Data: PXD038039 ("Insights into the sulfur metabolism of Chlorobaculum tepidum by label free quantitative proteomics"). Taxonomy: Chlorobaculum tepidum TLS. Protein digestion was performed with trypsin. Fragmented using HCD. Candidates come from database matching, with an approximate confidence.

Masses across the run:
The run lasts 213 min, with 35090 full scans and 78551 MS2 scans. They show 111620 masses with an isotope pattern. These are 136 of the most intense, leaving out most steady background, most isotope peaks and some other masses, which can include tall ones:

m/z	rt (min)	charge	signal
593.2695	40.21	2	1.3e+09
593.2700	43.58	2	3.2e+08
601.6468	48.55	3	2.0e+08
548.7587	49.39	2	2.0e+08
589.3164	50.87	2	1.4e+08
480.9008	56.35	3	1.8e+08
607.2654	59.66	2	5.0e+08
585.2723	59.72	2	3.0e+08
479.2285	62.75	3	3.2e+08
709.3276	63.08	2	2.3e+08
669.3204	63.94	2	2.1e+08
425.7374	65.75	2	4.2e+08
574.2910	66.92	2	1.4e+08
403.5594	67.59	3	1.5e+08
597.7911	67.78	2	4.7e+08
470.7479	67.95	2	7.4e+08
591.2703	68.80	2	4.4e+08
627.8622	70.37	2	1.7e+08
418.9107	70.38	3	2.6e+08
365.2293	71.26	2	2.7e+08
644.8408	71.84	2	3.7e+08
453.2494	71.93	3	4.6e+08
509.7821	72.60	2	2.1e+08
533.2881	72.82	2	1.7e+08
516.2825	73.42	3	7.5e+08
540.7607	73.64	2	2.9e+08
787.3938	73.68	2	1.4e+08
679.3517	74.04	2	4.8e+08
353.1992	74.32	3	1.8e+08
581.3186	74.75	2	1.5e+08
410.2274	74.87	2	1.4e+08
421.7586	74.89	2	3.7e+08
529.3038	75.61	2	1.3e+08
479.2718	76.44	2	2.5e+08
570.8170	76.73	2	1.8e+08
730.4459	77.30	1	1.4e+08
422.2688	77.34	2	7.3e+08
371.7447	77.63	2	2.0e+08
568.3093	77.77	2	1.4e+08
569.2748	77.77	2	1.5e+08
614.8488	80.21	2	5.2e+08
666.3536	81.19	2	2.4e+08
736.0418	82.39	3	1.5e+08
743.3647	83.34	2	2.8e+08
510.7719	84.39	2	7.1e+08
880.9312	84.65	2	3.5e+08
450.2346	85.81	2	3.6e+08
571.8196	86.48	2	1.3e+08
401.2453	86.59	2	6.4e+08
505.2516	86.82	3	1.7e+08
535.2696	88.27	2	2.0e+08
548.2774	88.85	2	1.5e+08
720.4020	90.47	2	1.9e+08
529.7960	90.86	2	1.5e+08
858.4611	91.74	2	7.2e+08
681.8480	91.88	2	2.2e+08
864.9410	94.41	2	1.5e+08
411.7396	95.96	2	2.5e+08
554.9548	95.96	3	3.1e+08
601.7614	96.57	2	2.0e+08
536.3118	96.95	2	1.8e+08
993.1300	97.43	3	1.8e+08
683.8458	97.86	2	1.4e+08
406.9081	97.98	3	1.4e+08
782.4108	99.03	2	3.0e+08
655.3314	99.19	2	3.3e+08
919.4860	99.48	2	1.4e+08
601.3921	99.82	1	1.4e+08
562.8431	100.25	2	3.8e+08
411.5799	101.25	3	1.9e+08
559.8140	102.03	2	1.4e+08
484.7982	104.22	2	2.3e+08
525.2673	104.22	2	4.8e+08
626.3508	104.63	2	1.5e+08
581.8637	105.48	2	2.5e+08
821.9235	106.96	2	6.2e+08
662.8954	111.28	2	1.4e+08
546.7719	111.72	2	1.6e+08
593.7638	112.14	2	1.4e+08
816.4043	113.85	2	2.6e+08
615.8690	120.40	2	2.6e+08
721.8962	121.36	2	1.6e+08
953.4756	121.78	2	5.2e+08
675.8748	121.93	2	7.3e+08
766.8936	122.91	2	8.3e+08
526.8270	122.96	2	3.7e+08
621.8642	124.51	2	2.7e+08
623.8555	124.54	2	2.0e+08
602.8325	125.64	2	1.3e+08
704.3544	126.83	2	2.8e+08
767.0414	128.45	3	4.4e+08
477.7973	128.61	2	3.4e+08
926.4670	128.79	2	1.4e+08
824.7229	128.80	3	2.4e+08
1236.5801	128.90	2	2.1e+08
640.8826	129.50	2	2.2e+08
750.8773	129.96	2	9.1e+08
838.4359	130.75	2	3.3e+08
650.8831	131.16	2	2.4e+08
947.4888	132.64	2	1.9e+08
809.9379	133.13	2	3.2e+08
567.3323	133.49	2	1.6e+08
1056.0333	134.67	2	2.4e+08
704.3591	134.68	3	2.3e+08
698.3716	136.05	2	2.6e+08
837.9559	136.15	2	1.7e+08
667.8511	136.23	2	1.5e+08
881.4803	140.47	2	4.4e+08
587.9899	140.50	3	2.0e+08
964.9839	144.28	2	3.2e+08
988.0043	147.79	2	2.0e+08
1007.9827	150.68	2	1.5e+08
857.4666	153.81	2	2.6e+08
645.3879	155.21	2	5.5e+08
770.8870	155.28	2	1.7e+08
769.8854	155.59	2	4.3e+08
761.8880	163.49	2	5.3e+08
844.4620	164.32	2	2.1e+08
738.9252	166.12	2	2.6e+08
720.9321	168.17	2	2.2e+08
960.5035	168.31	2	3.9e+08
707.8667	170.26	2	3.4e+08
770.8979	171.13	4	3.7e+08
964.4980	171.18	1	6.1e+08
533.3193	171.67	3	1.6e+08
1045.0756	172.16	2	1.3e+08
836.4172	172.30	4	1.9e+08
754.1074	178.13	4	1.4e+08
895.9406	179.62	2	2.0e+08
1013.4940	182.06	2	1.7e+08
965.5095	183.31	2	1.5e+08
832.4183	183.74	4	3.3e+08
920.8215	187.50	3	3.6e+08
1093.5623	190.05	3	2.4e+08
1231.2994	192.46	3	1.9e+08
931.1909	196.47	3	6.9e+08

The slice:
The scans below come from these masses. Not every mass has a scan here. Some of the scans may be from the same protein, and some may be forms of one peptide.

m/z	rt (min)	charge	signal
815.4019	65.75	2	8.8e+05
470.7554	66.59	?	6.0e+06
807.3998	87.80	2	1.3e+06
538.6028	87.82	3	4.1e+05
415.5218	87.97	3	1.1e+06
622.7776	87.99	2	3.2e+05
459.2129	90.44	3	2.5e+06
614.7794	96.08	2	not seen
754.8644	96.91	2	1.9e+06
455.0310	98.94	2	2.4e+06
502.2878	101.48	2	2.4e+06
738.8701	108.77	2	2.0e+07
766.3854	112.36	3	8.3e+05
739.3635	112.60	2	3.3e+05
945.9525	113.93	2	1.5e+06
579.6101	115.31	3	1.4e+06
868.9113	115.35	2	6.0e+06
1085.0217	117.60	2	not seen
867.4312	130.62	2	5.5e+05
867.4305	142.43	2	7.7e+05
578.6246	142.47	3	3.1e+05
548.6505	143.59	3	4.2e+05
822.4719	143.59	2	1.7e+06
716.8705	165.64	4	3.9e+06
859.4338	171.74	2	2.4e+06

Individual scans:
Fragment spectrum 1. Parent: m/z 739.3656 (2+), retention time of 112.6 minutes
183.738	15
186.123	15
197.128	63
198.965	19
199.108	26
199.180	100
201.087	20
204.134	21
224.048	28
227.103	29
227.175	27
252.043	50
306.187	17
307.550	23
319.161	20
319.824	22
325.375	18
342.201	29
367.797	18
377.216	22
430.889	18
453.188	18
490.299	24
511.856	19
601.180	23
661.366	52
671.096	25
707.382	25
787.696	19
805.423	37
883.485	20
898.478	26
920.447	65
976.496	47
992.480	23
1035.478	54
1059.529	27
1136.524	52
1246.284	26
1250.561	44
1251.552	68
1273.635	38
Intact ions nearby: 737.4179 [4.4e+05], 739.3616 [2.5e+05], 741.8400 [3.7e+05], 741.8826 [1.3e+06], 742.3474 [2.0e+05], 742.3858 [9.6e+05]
Matched peaks: 199.18 a2 | 227.18 b2 | 342.20 b3 | 377.22 y3 | 490.30 y4 | 805.42 y6 | 920.45 y7 | 1035.48 y8 | 1136.52 y9 | 1251.55 y10
Proposed peptide: ILDTN(+0.98)DEWITTR
Assignment confidence: high
Also possible: nothing close
Source protein: Beta-ketoacyl-[acyl-carrier-protein] synthase III (fabH, Q8KAP2)

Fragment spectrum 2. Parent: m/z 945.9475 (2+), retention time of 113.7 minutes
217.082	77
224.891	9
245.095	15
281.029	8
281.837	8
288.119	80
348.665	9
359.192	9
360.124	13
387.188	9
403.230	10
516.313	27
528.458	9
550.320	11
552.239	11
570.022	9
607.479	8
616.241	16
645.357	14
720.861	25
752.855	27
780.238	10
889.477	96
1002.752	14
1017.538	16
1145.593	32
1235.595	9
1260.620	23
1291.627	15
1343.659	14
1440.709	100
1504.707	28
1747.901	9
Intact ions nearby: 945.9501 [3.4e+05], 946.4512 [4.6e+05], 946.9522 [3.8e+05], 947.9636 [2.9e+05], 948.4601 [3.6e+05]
Matched peaks: 217.08 b2 | 245.10 int PM(+15.99) | 288.12 b3 | 359.19 a4 | 360.12 int PM(+15.99)D | 387.19 b4 | 403.23 y3 | 516.31 y4 | 616.24 int PM(+15.99)DQQ | 645.36 y5 | 720.86 y12-CH4SO²⁺ | 752.86 y12²⁺ | 889.48 y7 | 1017.54 y8 | 1145.59 y9 | 1260.62 y10 | 1343.66 y11-CH4SO | 1440.71 y12-CH4SO | 1504.71 y12
Proposed peptide: SEAVPM(+15.99)DQQPFELVER
Assignment confidence: high
Also possible: nothing close
Source protein: S-adenosylmethionine synthase, archaeal-type (CT0540, Q8KEZ2)

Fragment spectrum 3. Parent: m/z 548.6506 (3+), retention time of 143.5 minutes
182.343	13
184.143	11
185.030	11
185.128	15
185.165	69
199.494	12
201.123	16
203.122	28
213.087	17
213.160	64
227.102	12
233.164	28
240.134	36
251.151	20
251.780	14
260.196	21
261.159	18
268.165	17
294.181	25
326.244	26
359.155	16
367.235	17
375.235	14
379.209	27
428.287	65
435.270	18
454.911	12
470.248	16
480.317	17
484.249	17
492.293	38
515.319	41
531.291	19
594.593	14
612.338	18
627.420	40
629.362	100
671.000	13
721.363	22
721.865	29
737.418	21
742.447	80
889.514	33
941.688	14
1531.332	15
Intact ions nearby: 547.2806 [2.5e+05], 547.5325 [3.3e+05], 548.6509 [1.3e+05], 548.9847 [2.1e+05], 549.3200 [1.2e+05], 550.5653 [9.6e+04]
Matched peaks: 185.13 int LA | 185.17 a2 | 213.16 b2 | 233.16 int FL-CO | 260.20 y2 | 261.16 int FL | 326.24 b3 | 359.16 int TEQ | 428.29 y4 | 480.32 b5-H2O | 515.32 y5 | 612.34 y6-NH3 | 629.36 y6 | 737.42 b7-H2O | 742.45 y7 | 889.51 y8
Proposed peptide: IVLATEQFLNSPALK
Assignment confidence: high
Also possible: nothing close
Source protein: S-adenosylmethionine synthase, archaeal-type (CT0540, Q8KEZ2)

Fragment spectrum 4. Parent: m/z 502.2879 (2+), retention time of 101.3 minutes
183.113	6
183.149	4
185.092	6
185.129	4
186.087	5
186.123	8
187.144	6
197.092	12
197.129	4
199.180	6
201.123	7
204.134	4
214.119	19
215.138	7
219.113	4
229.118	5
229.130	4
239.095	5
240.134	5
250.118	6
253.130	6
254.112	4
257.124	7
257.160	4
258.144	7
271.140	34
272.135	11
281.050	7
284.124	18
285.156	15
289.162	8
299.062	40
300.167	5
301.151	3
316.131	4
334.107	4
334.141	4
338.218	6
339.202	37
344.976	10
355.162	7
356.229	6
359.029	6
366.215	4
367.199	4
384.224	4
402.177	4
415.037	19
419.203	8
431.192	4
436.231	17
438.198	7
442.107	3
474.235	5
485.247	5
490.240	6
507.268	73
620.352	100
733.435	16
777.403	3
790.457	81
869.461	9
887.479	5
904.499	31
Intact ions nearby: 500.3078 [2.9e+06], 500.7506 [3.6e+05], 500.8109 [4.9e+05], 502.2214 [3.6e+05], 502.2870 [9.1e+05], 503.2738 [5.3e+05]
Matched peaks: 185.13 int IA | 186.12 a2 | 197.09 b2-NH3 | 214.12 b2 | 219.11 int AF | 253.13 b3-H2O | 254.11 b3-NH3 | 271.14 b3 | 272.14 y2-NH3 | 285.16 int NGL | 289.16 y2 | 356.23 a4 | 366.22 b4-H2O | 367.20 b4-NH3 | 384.22 b4 | 419.20 y3-NH3 | 436.23 y3 | 490.24 y4-NH3 | 507.27 y4 | 620.35 y5 | 733.44 y6 | 790.46 y7 | 887.48 y8-NH3 | 904.50 y8
Proposed peptide: VNGLIAFNR
Assignment confidence: high
Also possible: nothing close
Source protein: S-adenosylmethionine synthase, archaeal-type (CT0540, Q8KEZ2)

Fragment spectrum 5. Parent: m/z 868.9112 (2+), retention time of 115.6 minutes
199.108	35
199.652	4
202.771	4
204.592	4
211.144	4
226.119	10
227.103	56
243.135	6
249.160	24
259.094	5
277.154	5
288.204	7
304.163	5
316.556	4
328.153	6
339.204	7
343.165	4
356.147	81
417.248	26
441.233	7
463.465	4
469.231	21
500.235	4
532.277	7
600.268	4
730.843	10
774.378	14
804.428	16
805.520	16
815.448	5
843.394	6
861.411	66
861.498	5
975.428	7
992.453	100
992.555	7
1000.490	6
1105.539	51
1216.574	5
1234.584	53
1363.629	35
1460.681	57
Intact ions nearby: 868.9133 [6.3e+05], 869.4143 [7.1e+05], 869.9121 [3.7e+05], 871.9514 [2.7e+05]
Matched peaks: 199.11 int PE-CO | 211.14 int LP | 227.10 int PE | 243.14 int EI | 249.16 a2 | 259.09 int EE | 277.15 b2 | 304.16 y2 | 356.15 int PEE | 417.25 y3 | 469.23 int LPEE | 532.28 y4 | 730.84 y12²⁺ | 774.38 y6 | 843.39 y7-H2O | 861.41 y7 | 975.43 y8-NH3 | 992.45 y8 | 1105.54 y9 | 1216.57 y10-H2O | 1234.58 y10 | 1363.63 y11 | 1460.68 y12
Proposed peptide: YLPEEIMSNQDLER
Assignment confidence: high
Also possible: nothing close
Source protein: Beta-ketoacyl-[acyl-carrier-protein] synthase III (fabH, Q8KAP2)

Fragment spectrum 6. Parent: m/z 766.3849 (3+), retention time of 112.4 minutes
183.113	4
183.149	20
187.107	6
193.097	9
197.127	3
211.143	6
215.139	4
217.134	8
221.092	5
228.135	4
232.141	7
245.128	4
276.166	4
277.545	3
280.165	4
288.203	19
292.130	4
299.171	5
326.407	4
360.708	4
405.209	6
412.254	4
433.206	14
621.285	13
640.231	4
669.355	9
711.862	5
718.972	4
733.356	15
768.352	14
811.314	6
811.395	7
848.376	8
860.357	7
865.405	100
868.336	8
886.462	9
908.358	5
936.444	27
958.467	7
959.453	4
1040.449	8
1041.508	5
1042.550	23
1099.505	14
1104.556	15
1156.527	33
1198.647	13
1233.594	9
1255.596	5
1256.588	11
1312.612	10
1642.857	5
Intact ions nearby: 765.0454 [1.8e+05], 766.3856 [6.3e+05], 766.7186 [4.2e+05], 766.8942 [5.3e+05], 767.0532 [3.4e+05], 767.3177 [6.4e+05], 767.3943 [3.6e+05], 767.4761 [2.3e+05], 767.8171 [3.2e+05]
Matched peaks: 187.11 int SV | 193.10 int GY-CO | 211.14 b2-NH3 | 217.13 int PF-CO | 221.09 int GY | 245.13 int PF | 292.13 int GYA | 405.21 y3 | 433.21 y7²⁺ | 621.29 y5 | 768.35 y6 | 848.38 y7-NH3 | 865.41 y7 | 886.46 b9 | 936.44 y8 | 1042.55 b11 | 1099.51 y9 | 1156.53 y10 | 1198.65 b13 | 1255.60 y11 | 1312.61 y12
Proposed peptide: KVIGANDTSVGVGYAPFSETER
Assignment confidence: fairly high
Also possible: nothing close
Source protein: S-adenosylmethionine synthase, archaeal-type (CT0540, Q8KEZ2)

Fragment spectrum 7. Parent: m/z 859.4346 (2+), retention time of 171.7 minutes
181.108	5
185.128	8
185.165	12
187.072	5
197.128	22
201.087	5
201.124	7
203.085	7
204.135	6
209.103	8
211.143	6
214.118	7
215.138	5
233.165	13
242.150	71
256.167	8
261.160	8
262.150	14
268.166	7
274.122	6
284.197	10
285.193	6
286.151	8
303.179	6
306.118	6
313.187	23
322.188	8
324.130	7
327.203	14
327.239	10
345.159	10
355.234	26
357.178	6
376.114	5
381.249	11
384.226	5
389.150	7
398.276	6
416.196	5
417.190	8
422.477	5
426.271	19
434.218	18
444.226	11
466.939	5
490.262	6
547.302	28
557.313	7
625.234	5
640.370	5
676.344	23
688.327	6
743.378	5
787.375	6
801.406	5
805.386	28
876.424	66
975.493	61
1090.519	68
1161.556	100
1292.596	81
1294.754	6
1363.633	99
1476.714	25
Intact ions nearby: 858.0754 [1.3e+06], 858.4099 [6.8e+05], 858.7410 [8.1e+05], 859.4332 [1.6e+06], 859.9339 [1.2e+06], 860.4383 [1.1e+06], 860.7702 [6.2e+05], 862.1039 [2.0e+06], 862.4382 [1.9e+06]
Matched peaks: 185.13 int IA | 187.07 int AD | 201.09 int AE | 203.09 int AM | 242.15 b3 | 274.12 int AMA | 284.20 int AVI | 286.15 y2-NH3 | 303.18 y2 | 327.24 a4 | 355.23 b4 | 357.18 int ADVA | 389.15 int AMAD | 398.28 a5 | 417.19 y3-NH3 | 426.27 b5 | 434.22 y3 | 547.30 y4 | 557.31 b6 | 676.34 y5 | 743.38 b8 | 787.38 y6-H2O | 805.39 y6 | 876.42 y7 | 975.49 y8 | 1090.52 y9 | 1161.56 y10 | 1292.60 y11 | 1363.63 y12 | 1476.71 y13
Proposed peptide: AAVIAMADVAEEIMQR
Assignment confidence: high
Also possible: nothing close
Source protein: Beta-ketoacyl-[acyl-carrier-protein] synthase III (fabH, Q8KAP2)

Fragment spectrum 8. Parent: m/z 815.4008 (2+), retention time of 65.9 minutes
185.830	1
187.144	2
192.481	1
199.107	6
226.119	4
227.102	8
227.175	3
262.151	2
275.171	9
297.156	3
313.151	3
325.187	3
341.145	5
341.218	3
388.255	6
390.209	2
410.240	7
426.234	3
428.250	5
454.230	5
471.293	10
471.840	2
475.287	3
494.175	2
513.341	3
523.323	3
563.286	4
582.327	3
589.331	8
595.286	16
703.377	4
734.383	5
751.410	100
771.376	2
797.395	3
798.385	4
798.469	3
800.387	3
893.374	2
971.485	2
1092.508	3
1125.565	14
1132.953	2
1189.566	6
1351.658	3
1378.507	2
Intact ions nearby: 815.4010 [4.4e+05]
Matched peaks: 187.14 a2 | 262.15 y2 | 390.21 y3 | 563.29 y11-CH4SO²⁺ | 595.29 y11²⁺ | 703.38 y6 | 971.49 y9-CH4SO | 1092.51 y10 | 1125.57 y11-CH4SO | 1189.57 y11 | 1351.66 y13-CH4SO
Proposed peptide: ITPEPGANM(+15.99)AELQSR
Assignment confidence: fairly high
Also possible: nothing close
Source protein: S-adenosylmethionine synthase, archaeal-type (CT0540, Q8KEZ2)

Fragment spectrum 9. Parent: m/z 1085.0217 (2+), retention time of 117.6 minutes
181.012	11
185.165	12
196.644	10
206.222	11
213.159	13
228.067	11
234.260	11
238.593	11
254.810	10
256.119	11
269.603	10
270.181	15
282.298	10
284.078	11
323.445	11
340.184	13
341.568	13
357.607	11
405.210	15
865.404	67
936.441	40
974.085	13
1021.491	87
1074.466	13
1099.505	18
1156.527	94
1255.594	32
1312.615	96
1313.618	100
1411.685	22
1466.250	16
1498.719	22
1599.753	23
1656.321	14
Compared with scan 6, this peptide measures about 128.10 Da lighter. Recurring here: scan 6's y3, y7, y8, y9, y10, y11 and y12.
Matched peaks: 185.17 a2 | 213.16 b2 | 270.18 b3 | 405.21 y3 | 865.40 y7 | 936.44 y8 | 1099.51 y9 | 1156.53 y10 | 1255.59 y11 | 1312.62 y12 | 1313.62 y12+i | 1411.69 y13 | 1498.72 y14 | 1599.75 y15
Proposed peptide: VIGANDTSVGVGYAPFSETER
Assignment confidence: high
Also possible: nothing close
Source protein: S-adenosylmethionine synthase, archaeal-type (CT0540, Q8KEZ2)

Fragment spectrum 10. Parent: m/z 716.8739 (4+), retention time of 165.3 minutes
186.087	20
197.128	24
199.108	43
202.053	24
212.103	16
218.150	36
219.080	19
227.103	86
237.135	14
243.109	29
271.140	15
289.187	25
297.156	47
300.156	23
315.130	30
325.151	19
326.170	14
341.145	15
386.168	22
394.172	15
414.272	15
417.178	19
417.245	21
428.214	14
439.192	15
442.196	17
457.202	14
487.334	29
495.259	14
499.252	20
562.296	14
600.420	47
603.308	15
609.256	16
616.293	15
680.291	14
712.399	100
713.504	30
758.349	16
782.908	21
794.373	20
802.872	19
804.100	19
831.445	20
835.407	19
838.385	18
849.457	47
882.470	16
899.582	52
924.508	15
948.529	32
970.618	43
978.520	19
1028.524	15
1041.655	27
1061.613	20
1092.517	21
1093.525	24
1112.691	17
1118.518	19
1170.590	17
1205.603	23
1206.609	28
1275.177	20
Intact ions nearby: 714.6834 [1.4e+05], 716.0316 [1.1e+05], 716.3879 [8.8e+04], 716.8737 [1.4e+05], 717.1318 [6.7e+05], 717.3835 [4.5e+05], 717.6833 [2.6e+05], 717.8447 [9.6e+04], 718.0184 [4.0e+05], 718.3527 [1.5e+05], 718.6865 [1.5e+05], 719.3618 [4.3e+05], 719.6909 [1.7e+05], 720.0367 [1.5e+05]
Matched peaks: no ion series assigned
Proposed peptide: unidentified
Part of the spectrum fits: AM(+15.99)PGFDVYRPADANETAAAWLLALKR, 4+, precursor 716.62. Ions: 219.08 b2 | 487.33 y4 | 600.42 y5 | 713.50 y6 | 899.58 y7 | 970.62 y8 | 1041.66 y9 | 1112.69 y10

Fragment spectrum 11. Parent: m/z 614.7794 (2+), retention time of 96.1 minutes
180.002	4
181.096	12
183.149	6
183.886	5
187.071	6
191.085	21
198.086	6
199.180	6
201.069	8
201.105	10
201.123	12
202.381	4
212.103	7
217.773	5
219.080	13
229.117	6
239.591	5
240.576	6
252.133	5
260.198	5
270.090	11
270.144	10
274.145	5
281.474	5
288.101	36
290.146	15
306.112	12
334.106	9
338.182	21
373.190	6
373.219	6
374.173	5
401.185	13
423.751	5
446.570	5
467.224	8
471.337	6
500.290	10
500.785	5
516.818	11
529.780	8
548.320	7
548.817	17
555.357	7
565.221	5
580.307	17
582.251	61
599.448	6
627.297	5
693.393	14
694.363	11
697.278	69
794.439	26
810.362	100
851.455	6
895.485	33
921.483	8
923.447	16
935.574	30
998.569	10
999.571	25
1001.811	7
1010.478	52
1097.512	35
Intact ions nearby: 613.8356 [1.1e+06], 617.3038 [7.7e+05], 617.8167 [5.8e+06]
Matched peaks: 191.09 a2 | 201.07 b2-H2O | 201.12 int SI | 219.08 b2 | 229.12 int LD | 288.10 b3-H2O | 290.15 y2 | 306.11 b3 | 401.19 b4-H2O | 565.22 y4-NH3 | 582.25 y4 | 697.28 y5 | 810.36 b7 | 923.45 y7 | 1010.48 y8 | 1097.51 y9
Proposed peptide: MSSILDYEDR
Assignment confidence: high
Also possible: nothing close
Source protein: Beta-ketoacyl-[acyl-carrier-protein] synthase III (fabH, Q8KAP2)
Further peaks fit a co-eluting peptide: DAM(+15.99)TTLLEYR, 2+, precursor 614.80. Ions: 187.07 b2 | 334.11 b3 | 338.18 y2 | 467.22 y3 | 580.31 y4 | 693.39 y5 | 794.44 y6 | 895.49 y7

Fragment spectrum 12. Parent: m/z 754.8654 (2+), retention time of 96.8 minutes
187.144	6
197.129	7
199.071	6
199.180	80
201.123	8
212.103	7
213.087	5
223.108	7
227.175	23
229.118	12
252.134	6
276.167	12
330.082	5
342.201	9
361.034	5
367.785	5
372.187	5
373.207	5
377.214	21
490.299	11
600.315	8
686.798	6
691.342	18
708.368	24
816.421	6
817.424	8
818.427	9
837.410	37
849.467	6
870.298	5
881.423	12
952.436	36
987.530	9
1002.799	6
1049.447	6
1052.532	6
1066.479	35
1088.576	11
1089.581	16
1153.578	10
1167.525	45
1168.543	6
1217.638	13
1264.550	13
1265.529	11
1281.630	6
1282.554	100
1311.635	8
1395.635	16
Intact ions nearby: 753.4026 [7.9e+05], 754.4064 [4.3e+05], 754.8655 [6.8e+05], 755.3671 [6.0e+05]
Relative to scan 1, this peptide measures about 31.00 Da heavier. The peaks in common include that scan's b2, b3, y3 and y4. Moved by the same mass: that scan's y8 to 1066.48, y9 to 1167.53, y10 to 1282.55.
Matched peaks: 199.18 a2 | 201.12 int LD-CO | 227.18 b2 | 229.12 int LD | 276.17 y2 | 342.20 b3 | 377.21 y3 | 490.30 y4 | 691.34 y5-NH3 | 708.37 y5 | 837.41 y6 | 952.44 y7 | 1049.45 y8-NH3 | 1066.48 y8 | 1167.53 y9 | 1264.55 y10-H2O | 1265.53 y10-NH3 | 1282.55 y10 | 1395.64 y11
Proposed peptide: ILDTNDEW(+31.99)ITTR
Assignment confidence: fairly high
Also possible: nothing close
Source protein: Beta-ketoacyl-[acyl-carrier-protein] synthase III (fabH, Q8KAP2)

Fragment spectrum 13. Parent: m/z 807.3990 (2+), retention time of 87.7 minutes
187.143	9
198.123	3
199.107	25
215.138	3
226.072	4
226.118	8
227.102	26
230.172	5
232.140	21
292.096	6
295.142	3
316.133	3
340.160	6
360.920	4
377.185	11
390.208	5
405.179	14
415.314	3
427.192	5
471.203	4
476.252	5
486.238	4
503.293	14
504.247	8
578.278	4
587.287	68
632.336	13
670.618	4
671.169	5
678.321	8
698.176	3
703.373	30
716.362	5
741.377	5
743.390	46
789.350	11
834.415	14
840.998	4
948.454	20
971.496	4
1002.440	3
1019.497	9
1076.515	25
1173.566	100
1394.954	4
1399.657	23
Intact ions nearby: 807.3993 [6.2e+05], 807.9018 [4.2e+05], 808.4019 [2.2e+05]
Against scan 8, the neutral mass is about 16.00 Da lighter. The peaks in common include scan 8's y3 and y6. Shifted by that mass, divided by the ion's charge: that scan's y10 to 1076.52, y11 to 1173.57, y11²⁺ to 587.29.
Matched peaks: 187.14 a2 | 199.11 int TP | 215.14 b2 | 226.12 int PGA | 227.10 int PE | 340.16 int PGAN | 390.21 y3 | 471.20 int PGANM | 503.29 y4 | 578.28 y11-H2O²⁺ | 587.29 y11²⁺ | 632.34 y5 | 703.37 y6 | 834.42 y7 | 948.45 y8 | 1019.50 y9 | 1076.52 y10 | 1173.57 y11 | 1399.66 y13
Proposed peptide: ITPEPGANMAELQSR
Assignment confidence: high
Also possible: nothing close
Source protein: S-adenosylmethionine synthase, archaeal-type (CT0540, Q8KEZ2)

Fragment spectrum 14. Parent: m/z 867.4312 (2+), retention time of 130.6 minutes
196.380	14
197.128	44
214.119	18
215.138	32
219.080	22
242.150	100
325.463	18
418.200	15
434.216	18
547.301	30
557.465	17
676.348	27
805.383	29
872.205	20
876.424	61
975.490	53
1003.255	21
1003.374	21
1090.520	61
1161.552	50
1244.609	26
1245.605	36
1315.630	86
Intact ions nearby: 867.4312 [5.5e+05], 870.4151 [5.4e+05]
Compared with scan 7, this peptide measures about 15.99 Da heavier. Recurring here: that scan's y3, y4, y5, y6, y7, y8, y9 and y10.
Matched peaks: 219.08 int AM(+15.99) | 242.15 b3 | 434.22 y3 | 547.30 y4 | 676.35 y5 | 805.38 y6 | 876.42 y7 | 975.49 y8 | 1090.52 y9 | 1161.55 y10 | 1315.63 y12-CH4SO
Proposed peptide: AAVIAM(+15.99)ADVAEEIMQR
Assignment confidence: high
Also possible: nothing close
Source protein: Beta-ketoacyl-[acyl-carrier-protein] synthase III (fabH, Q8KAP2)

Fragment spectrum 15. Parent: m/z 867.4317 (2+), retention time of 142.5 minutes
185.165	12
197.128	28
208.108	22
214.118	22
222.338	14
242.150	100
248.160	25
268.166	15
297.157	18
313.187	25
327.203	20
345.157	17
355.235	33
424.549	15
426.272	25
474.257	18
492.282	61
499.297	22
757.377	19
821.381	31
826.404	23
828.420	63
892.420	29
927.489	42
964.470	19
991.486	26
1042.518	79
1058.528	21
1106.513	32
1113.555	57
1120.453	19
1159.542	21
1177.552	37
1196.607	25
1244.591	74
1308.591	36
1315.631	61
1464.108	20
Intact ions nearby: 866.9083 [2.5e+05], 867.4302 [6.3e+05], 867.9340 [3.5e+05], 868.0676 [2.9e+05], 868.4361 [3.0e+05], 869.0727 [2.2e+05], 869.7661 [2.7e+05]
Against scan 7, this peptide measures about 15.99 Da heavier. The peaks in common include scan 7's b3, b4 and b5. Moved by the same mass: that scan's y6 to 821.38, y7 to 892.42, y8 to 991.49, y9 to 1106.51, y10 to 1177.55.
Matched peaks: 242.15 b3 | 355.24 b4 | 426.27 b5 | 499.30 y4-CH4SO | 821.38 y6 | 828.42 y7-CH4SO | 892.42 y7 | 927.49 y8-CH4SO | 991.49 y8 | 1042.52 b11 | 1106.51 y9 | 1113.56 y10-CH4SO | 1159.54 y10-H2O | 1177.55 y10 | 1244.59 y11-CH4SO | 1308.59 y11 | 1315.63 y12-CH4SO
Proposed peptide: AAVIAMADVAEEIM(+15.99)QR
Assignment confidence: high
Also possible: nothing close
Source protein: Beta-ketoacyl-[acyl-carrier-protein] synthase III (fabH, Q8KAP2)

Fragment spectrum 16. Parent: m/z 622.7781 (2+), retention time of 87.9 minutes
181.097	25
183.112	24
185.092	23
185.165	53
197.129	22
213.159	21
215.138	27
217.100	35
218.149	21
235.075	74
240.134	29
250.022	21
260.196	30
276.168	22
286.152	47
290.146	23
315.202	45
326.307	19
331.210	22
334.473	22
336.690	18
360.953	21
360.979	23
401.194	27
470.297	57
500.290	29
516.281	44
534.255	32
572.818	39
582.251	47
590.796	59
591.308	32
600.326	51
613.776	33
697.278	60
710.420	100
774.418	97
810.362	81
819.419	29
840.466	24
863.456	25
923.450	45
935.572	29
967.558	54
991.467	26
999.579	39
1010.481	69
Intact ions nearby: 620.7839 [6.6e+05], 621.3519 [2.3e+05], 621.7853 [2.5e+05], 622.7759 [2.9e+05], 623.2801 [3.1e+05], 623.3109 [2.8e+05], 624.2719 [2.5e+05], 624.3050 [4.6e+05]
Compared with scan 11, the neutral mass is about 16.00 Da heavier. The peaks in common include that scan's y2, y4, y5, y7 and y8. Moved by the same mass: that scan's b2 to 235.08.
Matched peaks: 235.08 b2 | 290.15 y2 | 582.25 y4 | 613.78 parent-H2O²⁺ | 697.28 y5 | 810.36 y6 | 923.45 y7 | 1010.48 y8
Proposed peptide: M(+15.99)SSILDYEDR
Assignment confidence: high
Also possible: nothing close
Source protein: Beta-ketoacyl-[acyl-carrier-protein] synthase III (fabH, Q8KAP2)

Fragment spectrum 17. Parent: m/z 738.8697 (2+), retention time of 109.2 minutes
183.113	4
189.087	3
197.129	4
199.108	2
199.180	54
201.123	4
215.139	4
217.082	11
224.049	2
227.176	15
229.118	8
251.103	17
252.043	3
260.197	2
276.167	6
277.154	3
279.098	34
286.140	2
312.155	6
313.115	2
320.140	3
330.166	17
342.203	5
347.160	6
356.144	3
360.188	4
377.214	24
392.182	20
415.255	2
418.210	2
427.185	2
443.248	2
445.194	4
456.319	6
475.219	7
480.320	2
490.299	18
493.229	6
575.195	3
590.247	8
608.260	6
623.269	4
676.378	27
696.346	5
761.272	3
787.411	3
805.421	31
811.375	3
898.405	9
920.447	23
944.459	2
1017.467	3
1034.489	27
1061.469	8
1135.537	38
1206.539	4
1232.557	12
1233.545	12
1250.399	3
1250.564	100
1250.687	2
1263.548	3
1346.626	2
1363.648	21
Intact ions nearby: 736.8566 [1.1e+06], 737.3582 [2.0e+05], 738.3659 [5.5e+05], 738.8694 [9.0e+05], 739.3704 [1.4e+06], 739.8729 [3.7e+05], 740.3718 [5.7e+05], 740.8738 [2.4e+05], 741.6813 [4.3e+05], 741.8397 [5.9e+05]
Compared with scan 1, this peptide measures about 0.99 Da lighter. The peaks in common include that scan's b2, b3, y3, y4, y6 and y7. Moved by the same mass: scan 1's y8 to 1034.49, y9 to 1135.54, y10 to 1250.56.
Matched peaks: 189.09 int DT-CO | 197.13 int IT-H2O | 199.18 a2 | 201.12 int LD-CO | 215.14 int IT | 217.08 int DT | 227.18 b2 | 229.12 int LD | 276.17 y2 | 312.16 int LDT-H2O | 330.17 int LDT | 342.20 b3 | 360.19 y3-NH3 | 377.21 y3 | 415.26 a4 | 443.25 b4 | 490.30 y4 | 676.38 y5 | 787.41 y6-H2O | 805.42 y6 | 920.45 y7 | 1017.47 y8-NH3 | 1034.49 y8 | 1135.54 y9 | 1232.56 y10-H2O | 1233.55 y10-NH3 | 1250.56 y10 | 1346.63 y11-NH3 | 1363.65 y11
Proposed peptide: ILDTNDEWITTR
Assignment confidence: high
Also possible: nothing close
Source protein: Beta-ketoacyl-[acyl-carrier-protein] synthase III (fabH, Q8KAP2)

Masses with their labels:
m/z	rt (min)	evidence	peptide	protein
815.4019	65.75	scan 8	ITPEPGANM(+15.99)AELQSR	S-adenosylmethionine synthase, archaeal-type (Q8KEZ2)
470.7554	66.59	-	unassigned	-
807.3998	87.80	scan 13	ITPEPGANMAELQSR	S-adenosylmethionine synthase, archaeal-type (Q8KEZ2)
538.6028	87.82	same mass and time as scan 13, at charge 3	ITPEPGANMAELQSR	S-adenosylmethionine synthase, archaeal-type (Q8KEZ2)
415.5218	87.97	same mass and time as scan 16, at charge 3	M(+15.99)SSILDYEDR	fabH
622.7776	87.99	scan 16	M(+15.99)SSILDYEDR	fabH
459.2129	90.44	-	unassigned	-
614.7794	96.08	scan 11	MSSILDYEDR	fabH
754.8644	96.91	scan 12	ILDTNDEW(+31.99)ITTR	fabH
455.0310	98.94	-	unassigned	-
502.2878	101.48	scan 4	VNGLIAFNR	S-adenosylmethionine synthase, archaeal-type (Q8KEZ2)
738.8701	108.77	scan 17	ILDTNDEWITTR	fabH
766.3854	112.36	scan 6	KVIGANDTSVGVGYAPFSETER	S-adenosylmethionine synthase, archaeal-type (Q8KEZ2)
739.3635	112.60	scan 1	ILDTN(+0.98)DEWITTR	fabH
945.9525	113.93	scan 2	SEAVPM(+15.99)DQQPFELVER	S-adenosylmethionine synthase, archaeal-type (Q8KEZ2)
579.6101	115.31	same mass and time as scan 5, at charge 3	YLPEEIMSNQDLER	fabH
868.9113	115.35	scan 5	YLPEEIMSNQDLER	fabH
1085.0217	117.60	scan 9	VIGANDTSVGVGYAPFSETER	S-adenosylmethionine synthase, archaeal-type (Q8KEZ2)
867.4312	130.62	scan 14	AAVIAM(+15.99)ADVAEEIMQR	fabH
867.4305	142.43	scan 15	AAVIAMADVAEEIM(+15.99)QR	fabH
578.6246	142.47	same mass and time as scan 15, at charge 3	AAVIAMADVAEEIM(+15.99)QR	fabH
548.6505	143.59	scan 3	IVLATEQFLNSPALK	S-adenosylmethionine synthase, archaeal-type (Q8KEZ2)
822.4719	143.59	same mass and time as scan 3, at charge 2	IVLATEQFLNSPALK	S-adenosylmethionine synthase, archaeal-type (Q8KEZ2)
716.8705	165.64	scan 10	unassigned	-
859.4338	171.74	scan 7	AAVIAMADVAEEIMQR	fabH

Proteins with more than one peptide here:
- Scans 1, 5, 7, 11, 12, 14, 15, 16 and 17: 4 peptides of Beta-ketoacyl-[acyl-carrier-protein] synthase III (fabH, Q8KAP2). These scans cover residues 11-36, 143-152 and 226-241 of its 329 residues.
- Scans 2, 3, 4, 6, 8, 9 and 13: 6 peptides of S-adenosylmethionine synthase, archaeal-type (CT0540, Q8KEZ2). These scans cover residues 12-27, 151-187, 292-300 and 363-377 of its 404 residues.